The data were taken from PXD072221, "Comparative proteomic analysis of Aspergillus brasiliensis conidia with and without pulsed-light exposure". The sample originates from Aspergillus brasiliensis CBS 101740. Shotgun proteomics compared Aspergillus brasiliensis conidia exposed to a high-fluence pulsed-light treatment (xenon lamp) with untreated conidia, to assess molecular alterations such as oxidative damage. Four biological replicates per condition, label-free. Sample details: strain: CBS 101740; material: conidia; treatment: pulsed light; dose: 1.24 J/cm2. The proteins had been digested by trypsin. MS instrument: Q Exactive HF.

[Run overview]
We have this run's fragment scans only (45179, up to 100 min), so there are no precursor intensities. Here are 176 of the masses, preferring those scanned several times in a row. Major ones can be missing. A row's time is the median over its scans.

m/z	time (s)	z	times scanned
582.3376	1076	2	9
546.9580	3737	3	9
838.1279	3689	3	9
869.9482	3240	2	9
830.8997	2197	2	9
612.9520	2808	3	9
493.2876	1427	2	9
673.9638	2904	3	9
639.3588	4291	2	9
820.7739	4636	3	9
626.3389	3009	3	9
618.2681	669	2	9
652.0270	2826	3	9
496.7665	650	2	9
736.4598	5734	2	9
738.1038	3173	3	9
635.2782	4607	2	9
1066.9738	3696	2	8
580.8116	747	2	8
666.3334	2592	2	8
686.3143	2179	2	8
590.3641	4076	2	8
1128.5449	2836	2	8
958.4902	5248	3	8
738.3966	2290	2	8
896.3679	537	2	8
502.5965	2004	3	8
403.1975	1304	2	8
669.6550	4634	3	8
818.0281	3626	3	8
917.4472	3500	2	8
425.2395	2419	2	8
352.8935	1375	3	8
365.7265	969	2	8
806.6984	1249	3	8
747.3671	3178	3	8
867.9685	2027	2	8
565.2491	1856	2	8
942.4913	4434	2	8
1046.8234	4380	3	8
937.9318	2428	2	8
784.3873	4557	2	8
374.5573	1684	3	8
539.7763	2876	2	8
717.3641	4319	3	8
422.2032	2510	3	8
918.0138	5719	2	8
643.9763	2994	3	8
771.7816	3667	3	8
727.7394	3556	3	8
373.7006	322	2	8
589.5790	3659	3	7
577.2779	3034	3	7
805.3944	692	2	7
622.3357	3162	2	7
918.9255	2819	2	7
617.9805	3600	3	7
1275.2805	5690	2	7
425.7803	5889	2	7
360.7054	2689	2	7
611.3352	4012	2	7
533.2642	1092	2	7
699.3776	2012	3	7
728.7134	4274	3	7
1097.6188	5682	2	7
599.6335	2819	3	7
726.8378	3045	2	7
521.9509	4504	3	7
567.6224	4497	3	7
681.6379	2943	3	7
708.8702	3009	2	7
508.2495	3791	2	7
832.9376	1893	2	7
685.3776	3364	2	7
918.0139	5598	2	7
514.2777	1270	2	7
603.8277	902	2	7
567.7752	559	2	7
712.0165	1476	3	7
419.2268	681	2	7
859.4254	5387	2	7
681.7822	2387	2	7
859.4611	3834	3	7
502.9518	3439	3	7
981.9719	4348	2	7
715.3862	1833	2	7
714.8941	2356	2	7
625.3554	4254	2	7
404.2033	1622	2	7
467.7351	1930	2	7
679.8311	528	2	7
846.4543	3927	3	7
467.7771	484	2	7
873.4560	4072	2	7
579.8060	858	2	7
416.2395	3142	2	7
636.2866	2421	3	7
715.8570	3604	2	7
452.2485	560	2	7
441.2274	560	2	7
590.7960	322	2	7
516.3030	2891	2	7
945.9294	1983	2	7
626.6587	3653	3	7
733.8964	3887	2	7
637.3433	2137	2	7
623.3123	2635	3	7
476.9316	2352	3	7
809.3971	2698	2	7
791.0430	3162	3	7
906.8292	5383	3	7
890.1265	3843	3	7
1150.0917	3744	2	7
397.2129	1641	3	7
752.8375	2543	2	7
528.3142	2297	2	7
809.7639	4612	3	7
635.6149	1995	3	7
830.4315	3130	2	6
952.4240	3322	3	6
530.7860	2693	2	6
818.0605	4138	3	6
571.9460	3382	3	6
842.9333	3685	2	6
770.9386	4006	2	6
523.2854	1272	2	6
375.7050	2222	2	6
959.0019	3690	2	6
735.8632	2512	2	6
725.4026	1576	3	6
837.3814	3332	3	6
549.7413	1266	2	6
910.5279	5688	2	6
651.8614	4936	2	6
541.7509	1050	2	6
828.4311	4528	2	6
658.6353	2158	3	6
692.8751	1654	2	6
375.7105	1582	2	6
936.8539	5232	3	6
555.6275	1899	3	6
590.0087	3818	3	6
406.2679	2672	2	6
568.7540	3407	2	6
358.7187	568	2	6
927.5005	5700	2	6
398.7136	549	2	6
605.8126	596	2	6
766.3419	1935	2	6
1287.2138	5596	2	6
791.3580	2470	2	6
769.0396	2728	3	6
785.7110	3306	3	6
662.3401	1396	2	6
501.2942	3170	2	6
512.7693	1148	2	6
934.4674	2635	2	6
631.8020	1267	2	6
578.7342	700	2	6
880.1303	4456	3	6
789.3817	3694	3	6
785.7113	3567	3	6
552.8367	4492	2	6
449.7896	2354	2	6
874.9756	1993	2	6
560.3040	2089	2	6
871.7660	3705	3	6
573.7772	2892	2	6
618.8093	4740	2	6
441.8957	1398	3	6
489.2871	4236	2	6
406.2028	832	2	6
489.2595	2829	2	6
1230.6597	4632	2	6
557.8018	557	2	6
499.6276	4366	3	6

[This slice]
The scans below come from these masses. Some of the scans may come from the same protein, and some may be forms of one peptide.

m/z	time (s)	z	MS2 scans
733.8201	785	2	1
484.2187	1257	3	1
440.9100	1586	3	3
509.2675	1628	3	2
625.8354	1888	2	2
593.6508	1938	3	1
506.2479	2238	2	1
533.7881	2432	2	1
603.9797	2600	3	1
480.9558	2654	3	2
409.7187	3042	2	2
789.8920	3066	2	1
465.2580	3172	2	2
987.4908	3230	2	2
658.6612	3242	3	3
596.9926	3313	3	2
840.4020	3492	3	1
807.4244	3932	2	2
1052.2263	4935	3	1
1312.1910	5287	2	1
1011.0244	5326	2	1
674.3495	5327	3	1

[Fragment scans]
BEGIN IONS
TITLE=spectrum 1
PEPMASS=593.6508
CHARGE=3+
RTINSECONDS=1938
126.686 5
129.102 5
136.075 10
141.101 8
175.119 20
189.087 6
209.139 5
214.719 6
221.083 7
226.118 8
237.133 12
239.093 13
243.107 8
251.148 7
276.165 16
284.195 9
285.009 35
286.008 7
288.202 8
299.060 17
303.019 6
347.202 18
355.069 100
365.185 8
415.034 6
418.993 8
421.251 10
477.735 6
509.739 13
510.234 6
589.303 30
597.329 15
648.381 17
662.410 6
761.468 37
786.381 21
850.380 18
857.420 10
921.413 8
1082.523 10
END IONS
Proposed peptides:
1) IGIIHVGAPAGGM[Oxidation]NQATR - 90%
From: ATP-dependent 6-phosphofructokinase (ASPBRDRAFT_58280, A0A1L9U9F6)
What each peak is: y1 175.119; GAP internal 226.118; y2 276.165; b3 284.195; y3 347.202; GIIH internal 421.251; y10-CH4SO(2+) 477.735; y10(2+) 509.739; y5 589.303; b8 761.468; y8-CH4SO 786.381; y8 850.380; y9-CH4SO 857.420; y9 921.413; y12-CH4SO 1082.523

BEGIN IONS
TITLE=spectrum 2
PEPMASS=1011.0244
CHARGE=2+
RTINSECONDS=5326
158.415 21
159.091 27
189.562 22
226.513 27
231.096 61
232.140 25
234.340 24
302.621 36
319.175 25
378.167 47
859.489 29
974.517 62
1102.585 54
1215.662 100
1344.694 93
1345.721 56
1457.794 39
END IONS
Proposed peptides:
1) TEFWLELQDTVNILSGR - 99%
From: ATP-dependent 6-phosphofructokinase (ASPBRDRAFT_58280, A0A1L9U9F6)
What each peak is: imm(W) 159.091; b2 231.096; y2 232.140; y3 319.175; b3 378.167; y8 859.489; y9 974.517; y10 1102.585; y11 1215.662; y12 1344.694; y13 1457.794

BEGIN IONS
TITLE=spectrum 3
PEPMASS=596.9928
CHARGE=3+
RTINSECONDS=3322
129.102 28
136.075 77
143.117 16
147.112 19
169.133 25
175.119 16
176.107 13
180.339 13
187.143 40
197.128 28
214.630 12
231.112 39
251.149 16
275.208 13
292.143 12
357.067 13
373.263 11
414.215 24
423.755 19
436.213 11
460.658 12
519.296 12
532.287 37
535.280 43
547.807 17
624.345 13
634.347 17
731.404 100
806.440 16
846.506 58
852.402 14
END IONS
Proposed peptides:
1) IHYPLISYAPVVSSSR - 99%
From: Tubulin alpha chain (ASPBRDRAFT_57527, A0A1L9UBJ2)
What each peak is: imm(Y) 136.075; PV-CO internal 169.133; y1 175.119; PV internal 197.128; b2 251.149; b3 414.215; y4 436.213; y5 535.280; b5 624.345; y6 634.347; y7 731.404; b7-H2O 806.440

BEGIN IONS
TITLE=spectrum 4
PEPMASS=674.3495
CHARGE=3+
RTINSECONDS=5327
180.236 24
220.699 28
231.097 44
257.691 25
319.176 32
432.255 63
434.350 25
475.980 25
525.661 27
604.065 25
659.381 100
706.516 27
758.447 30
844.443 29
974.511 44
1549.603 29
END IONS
The same neutral mass as scan 2, at another charge and at about the same time. Shared peaks include scan 2's b2, y3 and y9.
Proposed peptides:
1) TEFWLELQDTVNILSGR - 90%
From: ATP-dependent 6-phosphofructokinase (ASPBRDRAFT_58280, A0A1L9U9F6)
What each peak is: b2 231.097; y3 319.176; y4 432.255; y6 659.381; y7 758.447; y9 974.511

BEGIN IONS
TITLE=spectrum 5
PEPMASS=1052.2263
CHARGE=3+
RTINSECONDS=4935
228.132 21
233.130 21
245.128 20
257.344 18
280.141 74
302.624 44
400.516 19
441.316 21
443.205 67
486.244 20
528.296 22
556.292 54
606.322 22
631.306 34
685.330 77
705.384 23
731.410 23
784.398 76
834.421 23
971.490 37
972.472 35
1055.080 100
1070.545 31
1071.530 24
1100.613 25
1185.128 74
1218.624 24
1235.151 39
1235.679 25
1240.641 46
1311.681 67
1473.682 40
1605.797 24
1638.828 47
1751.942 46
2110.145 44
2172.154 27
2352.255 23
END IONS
Proposed peptides:
1) AHAYIEVPYPFILGNGVAGIVHEVGSSVTR with an M+2 precursor - 99%
From: Enoyl reductase (ER) domain-containing protein (ASPBRDRAFT_28578, A0A1L9UNP7)
What each peak is: GVA internal 228.132; PF internal 245.128; b3 280.141; b4 443.205; y9(2+) 486.244; a5 528.296; b5 556.292; y6 606.322; b6 685.330; y7 705.384; PYPFIL internal 731.410; b7 784.398; y8 834.421; y9 971.490; y21(2+) 1055.080; y10 1070.545; y23(2+) 1185.128; y12 1240.641; y13 1311.681; y17 1638.828; y18 1751.942; y23-NH3 2352.255

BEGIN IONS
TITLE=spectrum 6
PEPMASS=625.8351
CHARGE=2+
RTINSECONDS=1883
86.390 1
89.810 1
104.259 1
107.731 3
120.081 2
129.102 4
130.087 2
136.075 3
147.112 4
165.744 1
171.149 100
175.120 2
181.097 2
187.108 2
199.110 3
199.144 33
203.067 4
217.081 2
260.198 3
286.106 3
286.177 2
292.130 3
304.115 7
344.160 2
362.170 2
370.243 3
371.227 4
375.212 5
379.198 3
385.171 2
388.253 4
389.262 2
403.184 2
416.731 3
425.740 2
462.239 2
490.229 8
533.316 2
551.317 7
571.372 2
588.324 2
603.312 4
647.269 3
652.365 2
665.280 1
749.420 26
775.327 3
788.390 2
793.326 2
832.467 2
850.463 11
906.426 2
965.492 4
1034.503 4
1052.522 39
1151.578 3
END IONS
Proposed peptides:
1) VVSDTPTYQLK - 99%
From: Enoyl reductase (ER) domain-containing protein (ASPBRDRAFT_28578, A0A1L9UNP7)
What each peak is: y1-H2O 129.102; y1-NH3 130.087; imm(Y) 136.075; y1 147.112; a2 171.149; VS internal 187.108; b2 199.144; SD internal 203.067; DT internal 217.081; y2 260.198; b3 286.177; YQ internal 292.130; SDT internal 304.115; PTY-H2O internal 344.160; PTY internal 362.170; y3-H2O 370.243; y3-NH3 371.227; y6(2+) 375.212; y3 388.253; VSDT internal 403.184; y7-H2O(2+) 416.731; y7(2+) 425.740; PTYQ internal 490.229; y4 551.317; PTYQL internal 603.312; y5 652.365; y6 749.420; y7-H2O 832.467; y7 850.463; y8 965.492; y9-H2O 1034.503; y9 1052.522; y10 1151.578

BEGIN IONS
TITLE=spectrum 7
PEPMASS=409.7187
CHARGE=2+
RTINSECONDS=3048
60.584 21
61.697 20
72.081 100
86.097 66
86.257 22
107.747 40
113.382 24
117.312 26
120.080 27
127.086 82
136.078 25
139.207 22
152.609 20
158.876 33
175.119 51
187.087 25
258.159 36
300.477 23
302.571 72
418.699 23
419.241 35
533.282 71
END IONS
Proposed peptides: unknown

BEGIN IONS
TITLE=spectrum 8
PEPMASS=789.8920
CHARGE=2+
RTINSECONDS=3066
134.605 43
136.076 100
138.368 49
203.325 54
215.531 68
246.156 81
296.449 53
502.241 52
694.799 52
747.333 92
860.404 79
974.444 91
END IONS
Proposed peptides:
1) ITYNLNLSSPDDAR - 90%
From: CENP-V/GFA domain-containing protein (ASPBRDRAFT_116208, A0A1L9UY48)
What each peak is: imm(Y) 136.076; y2 246.156; y7 747.333; y8 860.404; y9 974.444

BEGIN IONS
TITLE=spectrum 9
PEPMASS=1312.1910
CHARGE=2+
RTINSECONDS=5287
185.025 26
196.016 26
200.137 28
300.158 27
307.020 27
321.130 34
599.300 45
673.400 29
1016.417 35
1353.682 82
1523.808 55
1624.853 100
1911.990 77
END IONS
Proposed peptides:
1) TPTALDISSITGITSSLYESGLLGAR - 90%
From: HMG box domain-containing protein (ASPBRDRAFT_193750, A0A1L9UTP6)
What each peak is: b3 300.158; b6 599.300; y7 673.400; y13 1353.682; y15 1523.808; y16 1624.853; y19 1911.990

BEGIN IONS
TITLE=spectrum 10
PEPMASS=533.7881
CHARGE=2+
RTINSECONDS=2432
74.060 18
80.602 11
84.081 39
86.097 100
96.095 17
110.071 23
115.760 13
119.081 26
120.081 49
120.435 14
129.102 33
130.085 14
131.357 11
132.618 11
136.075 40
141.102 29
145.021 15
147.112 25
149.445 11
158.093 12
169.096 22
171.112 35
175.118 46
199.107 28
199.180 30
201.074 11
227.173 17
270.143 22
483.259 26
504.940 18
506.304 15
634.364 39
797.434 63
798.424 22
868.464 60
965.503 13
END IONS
Proposed peptides:
1) TPAYQFIAR - 99%
From: Nucleoporin Nup159/Nup146 N-terminal domain-containing protein (ASPBRDRAFT_111806, A0A1L9V1Y5)
What each peak is: a1 74.060; imm(L/I) 86.097; imm(F) 120.081; imm(Y) 136.075; PA-CO internal 141.102; y1-NH3 158.093; PA internal 169.096; a2 171.112; y1 175.118; b2 199.107; b3 270.143; y8(2+) 483.259; y4 506.304; y5 634.364; y6 797.434; y7 868.464; y8 965.503

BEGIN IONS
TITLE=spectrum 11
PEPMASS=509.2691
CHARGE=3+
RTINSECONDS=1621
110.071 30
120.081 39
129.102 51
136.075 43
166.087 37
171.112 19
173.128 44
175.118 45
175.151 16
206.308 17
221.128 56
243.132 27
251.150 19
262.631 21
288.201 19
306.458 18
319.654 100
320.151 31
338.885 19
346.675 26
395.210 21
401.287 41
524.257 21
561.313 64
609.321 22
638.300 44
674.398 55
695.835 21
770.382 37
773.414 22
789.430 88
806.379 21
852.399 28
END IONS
Proposed peptides:
1) TRHENVDLC[Carbamidomethyl]IIR - 99%
From: Isocitrate dehydrogenase [NAD] subunit 1, mitochondrial (ASPBRDRAFT_129332, A0A1L9UGJ5)
What each peak is: imm(H) 110.071; y1 175.118; b4(2+) 262.631; y2 288.201; b5(2+) 319.654; b3 395.210; y3 401.287; b4 524.257; y4 561.313; b5 638.300; y5 674.398; y6 789.430; b7 852.399

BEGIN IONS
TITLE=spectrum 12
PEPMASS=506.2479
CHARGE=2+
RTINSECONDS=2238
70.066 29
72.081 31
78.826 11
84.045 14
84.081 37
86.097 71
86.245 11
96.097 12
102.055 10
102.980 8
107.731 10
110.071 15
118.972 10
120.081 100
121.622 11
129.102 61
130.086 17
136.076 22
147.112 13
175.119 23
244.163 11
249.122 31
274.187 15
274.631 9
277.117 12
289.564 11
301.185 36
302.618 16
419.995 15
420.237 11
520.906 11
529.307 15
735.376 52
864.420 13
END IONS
Proposed peptides:
1) FEGFQEVR - 70%
From: RRM domain-containing protein (ASPBRDRAFT_33466, A0A1L9U926), if the peptide is right
What each peak is: imm(V) 72.081; imm(E-H2O) 84.045; imm(E) 102.055; imm(F) 120.081; y1 175.119; a2 249.122; y2 274.187; b2 277.117; y6 735.376; y7 864.420

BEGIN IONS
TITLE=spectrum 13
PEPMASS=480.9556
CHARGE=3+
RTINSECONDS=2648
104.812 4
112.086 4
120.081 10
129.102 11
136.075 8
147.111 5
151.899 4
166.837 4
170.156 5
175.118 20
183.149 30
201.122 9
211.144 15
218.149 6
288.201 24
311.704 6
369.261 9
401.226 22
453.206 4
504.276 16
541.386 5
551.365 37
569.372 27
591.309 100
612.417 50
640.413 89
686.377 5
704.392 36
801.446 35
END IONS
Proposed peptides: no reliable match

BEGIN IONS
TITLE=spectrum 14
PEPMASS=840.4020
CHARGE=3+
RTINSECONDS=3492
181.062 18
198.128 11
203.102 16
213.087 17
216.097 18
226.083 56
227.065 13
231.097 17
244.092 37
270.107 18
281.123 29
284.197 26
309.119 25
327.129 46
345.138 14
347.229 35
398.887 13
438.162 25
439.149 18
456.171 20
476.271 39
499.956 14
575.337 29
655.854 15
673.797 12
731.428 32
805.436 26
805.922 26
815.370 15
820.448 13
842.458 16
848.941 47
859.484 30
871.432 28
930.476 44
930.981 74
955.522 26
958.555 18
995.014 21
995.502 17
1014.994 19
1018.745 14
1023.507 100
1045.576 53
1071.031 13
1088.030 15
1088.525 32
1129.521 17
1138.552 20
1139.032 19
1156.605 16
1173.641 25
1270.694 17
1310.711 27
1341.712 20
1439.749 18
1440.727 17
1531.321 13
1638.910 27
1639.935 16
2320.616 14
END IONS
Proposed peptides:
1) ENTEGEYSGLEHQSVQGVVESLK - 99%
From: Isocitrate dehydrogenase [NAD] subunit 1, mitochondrial (ASPBRDRAFT_129332, A0A1L9UGJ5)
What each peak is: TE-CO internal 203.102; TE-H2O internal 213.087; a2 216.097; b2-H2O 226.083; b2-NH3 227.065; TE internal 231.097; b2 244.092; b3-H2O 327.129; b3 345.138; y3 347.229; b4-H2O 456.171; y4 476.271; y5 575.337; y12(2+) 655.854; y7 731.428; y15(2+) 805.436; y8-NH3 842.458; y16(2+) 848.941; y8 859.484; y17(2+) 930.476; y17(2+) isotope 930.981; y9 958.555; y19-NH3(2+) 1014.994; y19(2+) 1023.507; y10 1045.576; y20(2+) 1088.030; y20(2+) isotope 1088.525; y21(2+) 1138.552; y11-NH3 1156.605; y11 1173.641; y12 1310.711; y13 1439.749

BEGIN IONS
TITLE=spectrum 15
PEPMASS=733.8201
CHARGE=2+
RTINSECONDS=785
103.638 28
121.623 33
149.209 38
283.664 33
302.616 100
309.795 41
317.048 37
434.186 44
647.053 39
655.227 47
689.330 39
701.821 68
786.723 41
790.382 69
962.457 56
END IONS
Proposed peptides:
1) DM[Oxidation]GGQATTHEFTR - 90%
From: Isocitrate dehydrogenase [NAD] subunit 1, mitochondrial (ASPBRDRAFT_129332, A0A1L9UGJ5)
What each peak is: y5 689.330; parent-CH4SO(2+) 701.821; y6 790.382; y8 962.457

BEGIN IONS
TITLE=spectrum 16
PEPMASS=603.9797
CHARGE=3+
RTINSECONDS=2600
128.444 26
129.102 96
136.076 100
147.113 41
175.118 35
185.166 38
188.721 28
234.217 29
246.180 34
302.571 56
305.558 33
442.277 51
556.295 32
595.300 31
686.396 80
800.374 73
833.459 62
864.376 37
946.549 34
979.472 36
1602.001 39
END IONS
Proposed peptides:
1) RALTPFFLYM[Oxidation]QHNR - 90%
From: HMG box domain-containing protein (ASPBRDRAFT_193750, A0A1L9UTP6)
What each peak is: imm(Y) 136.076; y1 175.118; b4 442.277; b6 686.396; y6-CH4SO 800.374; b7 833.459; y6 864.376; b8 946.549

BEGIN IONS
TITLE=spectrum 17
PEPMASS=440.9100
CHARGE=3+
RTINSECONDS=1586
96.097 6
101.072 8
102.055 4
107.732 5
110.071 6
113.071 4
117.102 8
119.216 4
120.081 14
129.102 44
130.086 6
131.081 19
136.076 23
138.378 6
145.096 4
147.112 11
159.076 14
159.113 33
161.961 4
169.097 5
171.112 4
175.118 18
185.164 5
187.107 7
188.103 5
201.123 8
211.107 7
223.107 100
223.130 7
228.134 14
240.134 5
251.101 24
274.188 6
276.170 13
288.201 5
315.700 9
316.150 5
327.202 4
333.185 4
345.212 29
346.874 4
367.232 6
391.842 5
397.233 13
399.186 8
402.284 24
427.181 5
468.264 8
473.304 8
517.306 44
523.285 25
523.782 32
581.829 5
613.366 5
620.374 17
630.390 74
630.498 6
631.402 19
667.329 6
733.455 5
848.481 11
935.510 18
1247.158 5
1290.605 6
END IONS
Proposed peptides:
1) ASVQSDIFKPTK - 99%
From: Isocitrate dehydrogenase [NAD] subunit 1, mitochondrial (ASPBRDRAFT_129332, A0A1L9UGJ5)
What each peak is: imm(Q) 101.072; imm(F) 120.081; y1-H2O 129.102; y1-NH3 130.086; a2 131.081; y1 147.112; b2 159.076; b3-H2O 240.134; SDI internal 316.150; y3-H2O 327.202; y3 345.212; y6(2+) 367.232; y8(2+) 468.264; y4 473.304; y9-H2O(2+) 523.285; y9-NH3(2+) 523.782; y10(2+) 581.829; y5 620.374; y6 733.455; y7 848.481; y8 935.510

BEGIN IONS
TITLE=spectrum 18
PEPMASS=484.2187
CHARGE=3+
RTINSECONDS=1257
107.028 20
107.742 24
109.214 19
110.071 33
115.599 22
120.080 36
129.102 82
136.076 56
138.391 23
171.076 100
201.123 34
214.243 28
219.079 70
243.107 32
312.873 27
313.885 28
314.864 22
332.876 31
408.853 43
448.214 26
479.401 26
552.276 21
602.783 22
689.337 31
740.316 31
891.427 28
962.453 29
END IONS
Proposed peptides:
1) DMGGQATTHEFTR - 90%
From: Isocitrate dehydrogenase [NAD] subunit 1, mitochondrial (ASPBRDRAFT_129332, A0A1L9UGJ5)
What each peak is: imm(H) 110.071; imm(F) 120.080; a2 219.079; GGQ internal 243.107; y4 552.276; y11(2+) 602.783; y5 689.337; y7 891.427; y8 962.453

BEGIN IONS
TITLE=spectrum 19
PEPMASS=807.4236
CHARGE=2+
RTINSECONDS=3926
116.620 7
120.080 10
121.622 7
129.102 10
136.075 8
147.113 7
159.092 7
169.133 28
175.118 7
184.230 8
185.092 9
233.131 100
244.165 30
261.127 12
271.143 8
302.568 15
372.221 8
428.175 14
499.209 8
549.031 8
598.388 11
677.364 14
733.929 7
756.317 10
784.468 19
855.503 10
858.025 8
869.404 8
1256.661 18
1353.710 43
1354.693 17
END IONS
Proposed peptides:
1) M[Oxidation]LPSNEAAWILQPK - 99%
From: Enoyl reductase (ER) domain-containing protein (ASPBRDRAFT_28578, A0A1L9UNP7)
What each peak is: y1-H2O 129.102; y1 147.113; imm(W) 159.092; PS internal 185.092; a2 233.131; y2 244.165; b2 261.127; y3 372.221; PSNE internal 428.175; PSNEA internal 499.209; y5 598.388; y12(2+) 677.364; y6 784.468; y7 855.503; y11 1256.661; y12 1353.710

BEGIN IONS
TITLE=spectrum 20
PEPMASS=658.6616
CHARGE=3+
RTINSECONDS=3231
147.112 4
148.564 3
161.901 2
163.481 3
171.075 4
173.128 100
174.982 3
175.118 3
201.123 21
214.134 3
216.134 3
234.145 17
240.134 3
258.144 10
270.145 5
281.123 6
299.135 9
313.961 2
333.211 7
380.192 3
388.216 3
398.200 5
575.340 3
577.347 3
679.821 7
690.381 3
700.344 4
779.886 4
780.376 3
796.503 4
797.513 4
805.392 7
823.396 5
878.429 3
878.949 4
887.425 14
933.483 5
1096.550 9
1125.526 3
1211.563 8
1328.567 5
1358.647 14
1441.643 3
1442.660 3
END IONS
Proposed peptides:
1) SLGASTVFDYKDDEIVSK - 99%
From: Enoyl reductase (ER) domain-containing protein (ASPBRDRAFT_28578, A0A1L9UNP7)
What each peak is: y1 147.112; a2 173.128; b2 201.123; y2-H2O 216.134; y2 234.145; b3-H2O 240.134; b3 258.144; y3 333.211; b5-H2O 398.200; y5 575.340; y11(2+) 679.821; y13(2+) 779.886; y7 805.392; y14(2+) 823.396; b9 878.429; y16(2+) 887.425; y8 933.483; y9 1096.550; y10 1211.563; y11 1358.647

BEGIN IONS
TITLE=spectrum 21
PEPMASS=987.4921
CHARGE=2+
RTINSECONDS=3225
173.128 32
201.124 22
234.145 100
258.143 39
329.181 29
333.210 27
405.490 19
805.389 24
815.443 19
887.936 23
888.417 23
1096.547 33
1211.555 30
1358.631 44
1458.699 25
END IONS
The same neutral mass as scan 20, at another charge and at about the same time. The peaks in common include that scan's b2, b3, y2, y3, y7, y9, y10 and y11.
Proposed peptides:
1) SLGASTVFDYKDDEIVSK - 99%
From: Enoyl reductase (ER) domain-containing protein (ASPBRDRAFT_28578, A0A1L9UNP7)
What each peak is: a2 173.128; b2 201.124; y2 234.145; b3 258.143; b4 329.181; y3 333.210; y7 805.389; y9 1096.547; y10 1211.555; y11 1358.631

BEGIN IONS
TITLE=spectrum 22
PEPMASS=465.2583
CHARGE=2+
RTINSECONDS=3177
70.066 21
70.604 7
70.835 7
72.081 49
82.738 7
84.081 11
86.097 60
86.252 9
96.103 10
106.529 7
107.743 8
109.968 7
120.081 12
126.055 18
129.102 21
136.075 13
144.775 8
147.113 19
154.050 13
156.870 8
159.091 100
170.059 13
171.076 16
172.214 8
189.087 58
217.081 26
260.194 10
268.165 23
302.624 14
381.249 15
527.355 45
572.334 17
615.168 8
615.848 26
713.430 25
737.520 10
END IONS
Proposed peptides:
1) SEWPGLLK - 95%
From: ATP-dependent 6-phosphofructokinase (ASPBRDRAFT_58280, A0A1L9U9F6)
What each peak is: imm(P) 70.066; imm(K-NH3) 84.081; imm(L/I) 86.097; y1-H2O 129.102; y1 147.113; imm(W) 159.091; a2 189.087; b2 217.081; y2 260.194; PGL internal 268.165; PGLL internal 381.249; y5 527.355; y6 713.430

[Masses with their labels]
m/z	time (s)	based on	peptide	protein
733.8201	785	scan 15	DM[Oxidation]GGQATTHEFTR	Isocitrate dehydrogenase [NAD] subunit 1, mitochondrial (A0A1L9UGJ5)
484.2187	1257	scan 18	DMGGQATTHEFTR	Isocitrate dehydrogenase [NAD] subunit 1, mitochondrial (A0A1L9UGJ5)
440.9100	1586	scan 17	ASVQSDIFKPTK	Isocitrate dehydrogenase [NAD] subunit 1, mitochondrial (A0A1L9UGJ5)
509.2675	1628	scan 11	TRHENVDLC[Carbamidomethyl]IIR	Isocitrate dehydrogenase [NAD] subunit 1, mitochondrial (A0A1L9UGJ5)
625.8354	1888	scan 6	VVSDTPTYQLK	Enoyl reductase (ER) domain-containing protein (A0A1L9UNP7)
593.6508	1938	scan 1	IGIIHVGAPAGGM[Oxidation]NQATR	ATP-dependent 6-phosphofructokinase (A0A1L9U9F6)
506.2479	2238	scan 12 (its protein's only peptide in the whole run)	FEGFQEVR (uncertain)	RRM domain-containing protein (A0A1L9U926), if the peptide is right (rests on one peptide)
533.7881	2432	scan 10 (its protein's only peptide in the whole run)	TPAYQFIAR	Nucleoporin Nup159/Nup146 N-terminal domain-containing protein (A0A1L9V1Y5) (rests on one peptide)
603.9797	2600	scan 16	RALTPFFLYM[Oxidation]QHNR	HMG box domain-containing protein (A0A1L9UTP6)
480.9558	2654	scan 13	no label	-
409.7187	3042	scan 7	no label	-
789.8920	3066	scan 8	ITYNLNLSSPDDAR	CENP-V/GFA domain-containing protein (A0A1L9UY48)
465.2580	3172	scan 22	SEWPGLLK	ATP-dependent 6-phosphofructokinase (A0A1L9U9F6)
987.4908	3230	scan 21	SLGASTVFDYKDDEIVSK	Enoyl reductase (ER) domain-containing protein (A0A1L9UNP7)
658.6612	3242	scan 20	SLGASTVFDYKDDEIVSK	Enoyl reductase (ER) domain-containing protein (A0A1L9UNP7)
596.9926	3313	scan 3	IHYPLISYAPVVSSSR	Tubulin alpha chain (A0A1L9UBJ2)
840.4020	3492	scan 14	ENTEGEYSGLEHQSVQGVVESLK	Isocitrate dehydrogenase [NAD] subunit 1, mitochondrial (A0A1L9UGJ5)
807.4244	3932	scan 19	M[Oxidation]LPSNEAAWILQPK	Enoyl reductase (ER) domain-containing protein (A0A1L9UNP7)
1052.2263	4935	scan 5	AHAYIEVPYPFILGNGVAGIVHEVGSSVTR with an M+2 precursor	Enoyl reductase (ER) domain-containing protein (A0A1L9UNP7)
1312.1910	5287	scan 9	TPTALDISSITGITSSLYESGLLGAR	HMG box domain-containing protein (A0A1L9UTP6)
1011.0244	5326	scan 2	TEFWLELQDTVNILSGR	ATP-dependent 6-phosphofructokinase (A0A1L9U9F6)
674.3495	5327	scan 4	TEFWLELQDTVNILSGR	ATP-dependent 6-phosphofructokinase (A0A1L9U9F6)

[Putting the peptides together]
- Scans 1, 2, 4 and 22: 3 peptides of ATP-dependent 6-phosphofructokinase (ASPBRDRAFT_58280, A0A1L9U9F6). These scans cover residues 128-135, 405-422 and 753-769 of its 783 residues.
- Scans 5, 6, 19, 20 and 21: 4 peptides of Enoyl reductase (ER) domain-containing protein (ASPBRDRAFT_28578, A0A1L9UNP7). These scans cover residues 1-14, 50-79, 86-96 and 195-212 of its 338 residues.
- Scans 9 and 16: 2 peptides of HMG box domain-containing protein (ASPBRDRAFT_193750, A0A1L9UTP6). These scans cover residues 85-110 and 138-151 of its 333 residues.
- Scans 11, 14, 15, 17 and 18: 4 peptides of Isocitrate dehydrogenase [NAD] subunit 1, mitochondrial (ASPBRDRAFT_129332, A0A1L9UGJ5). These scans cover residues 33-44, 154-188 and 363-375 of its 385 residues.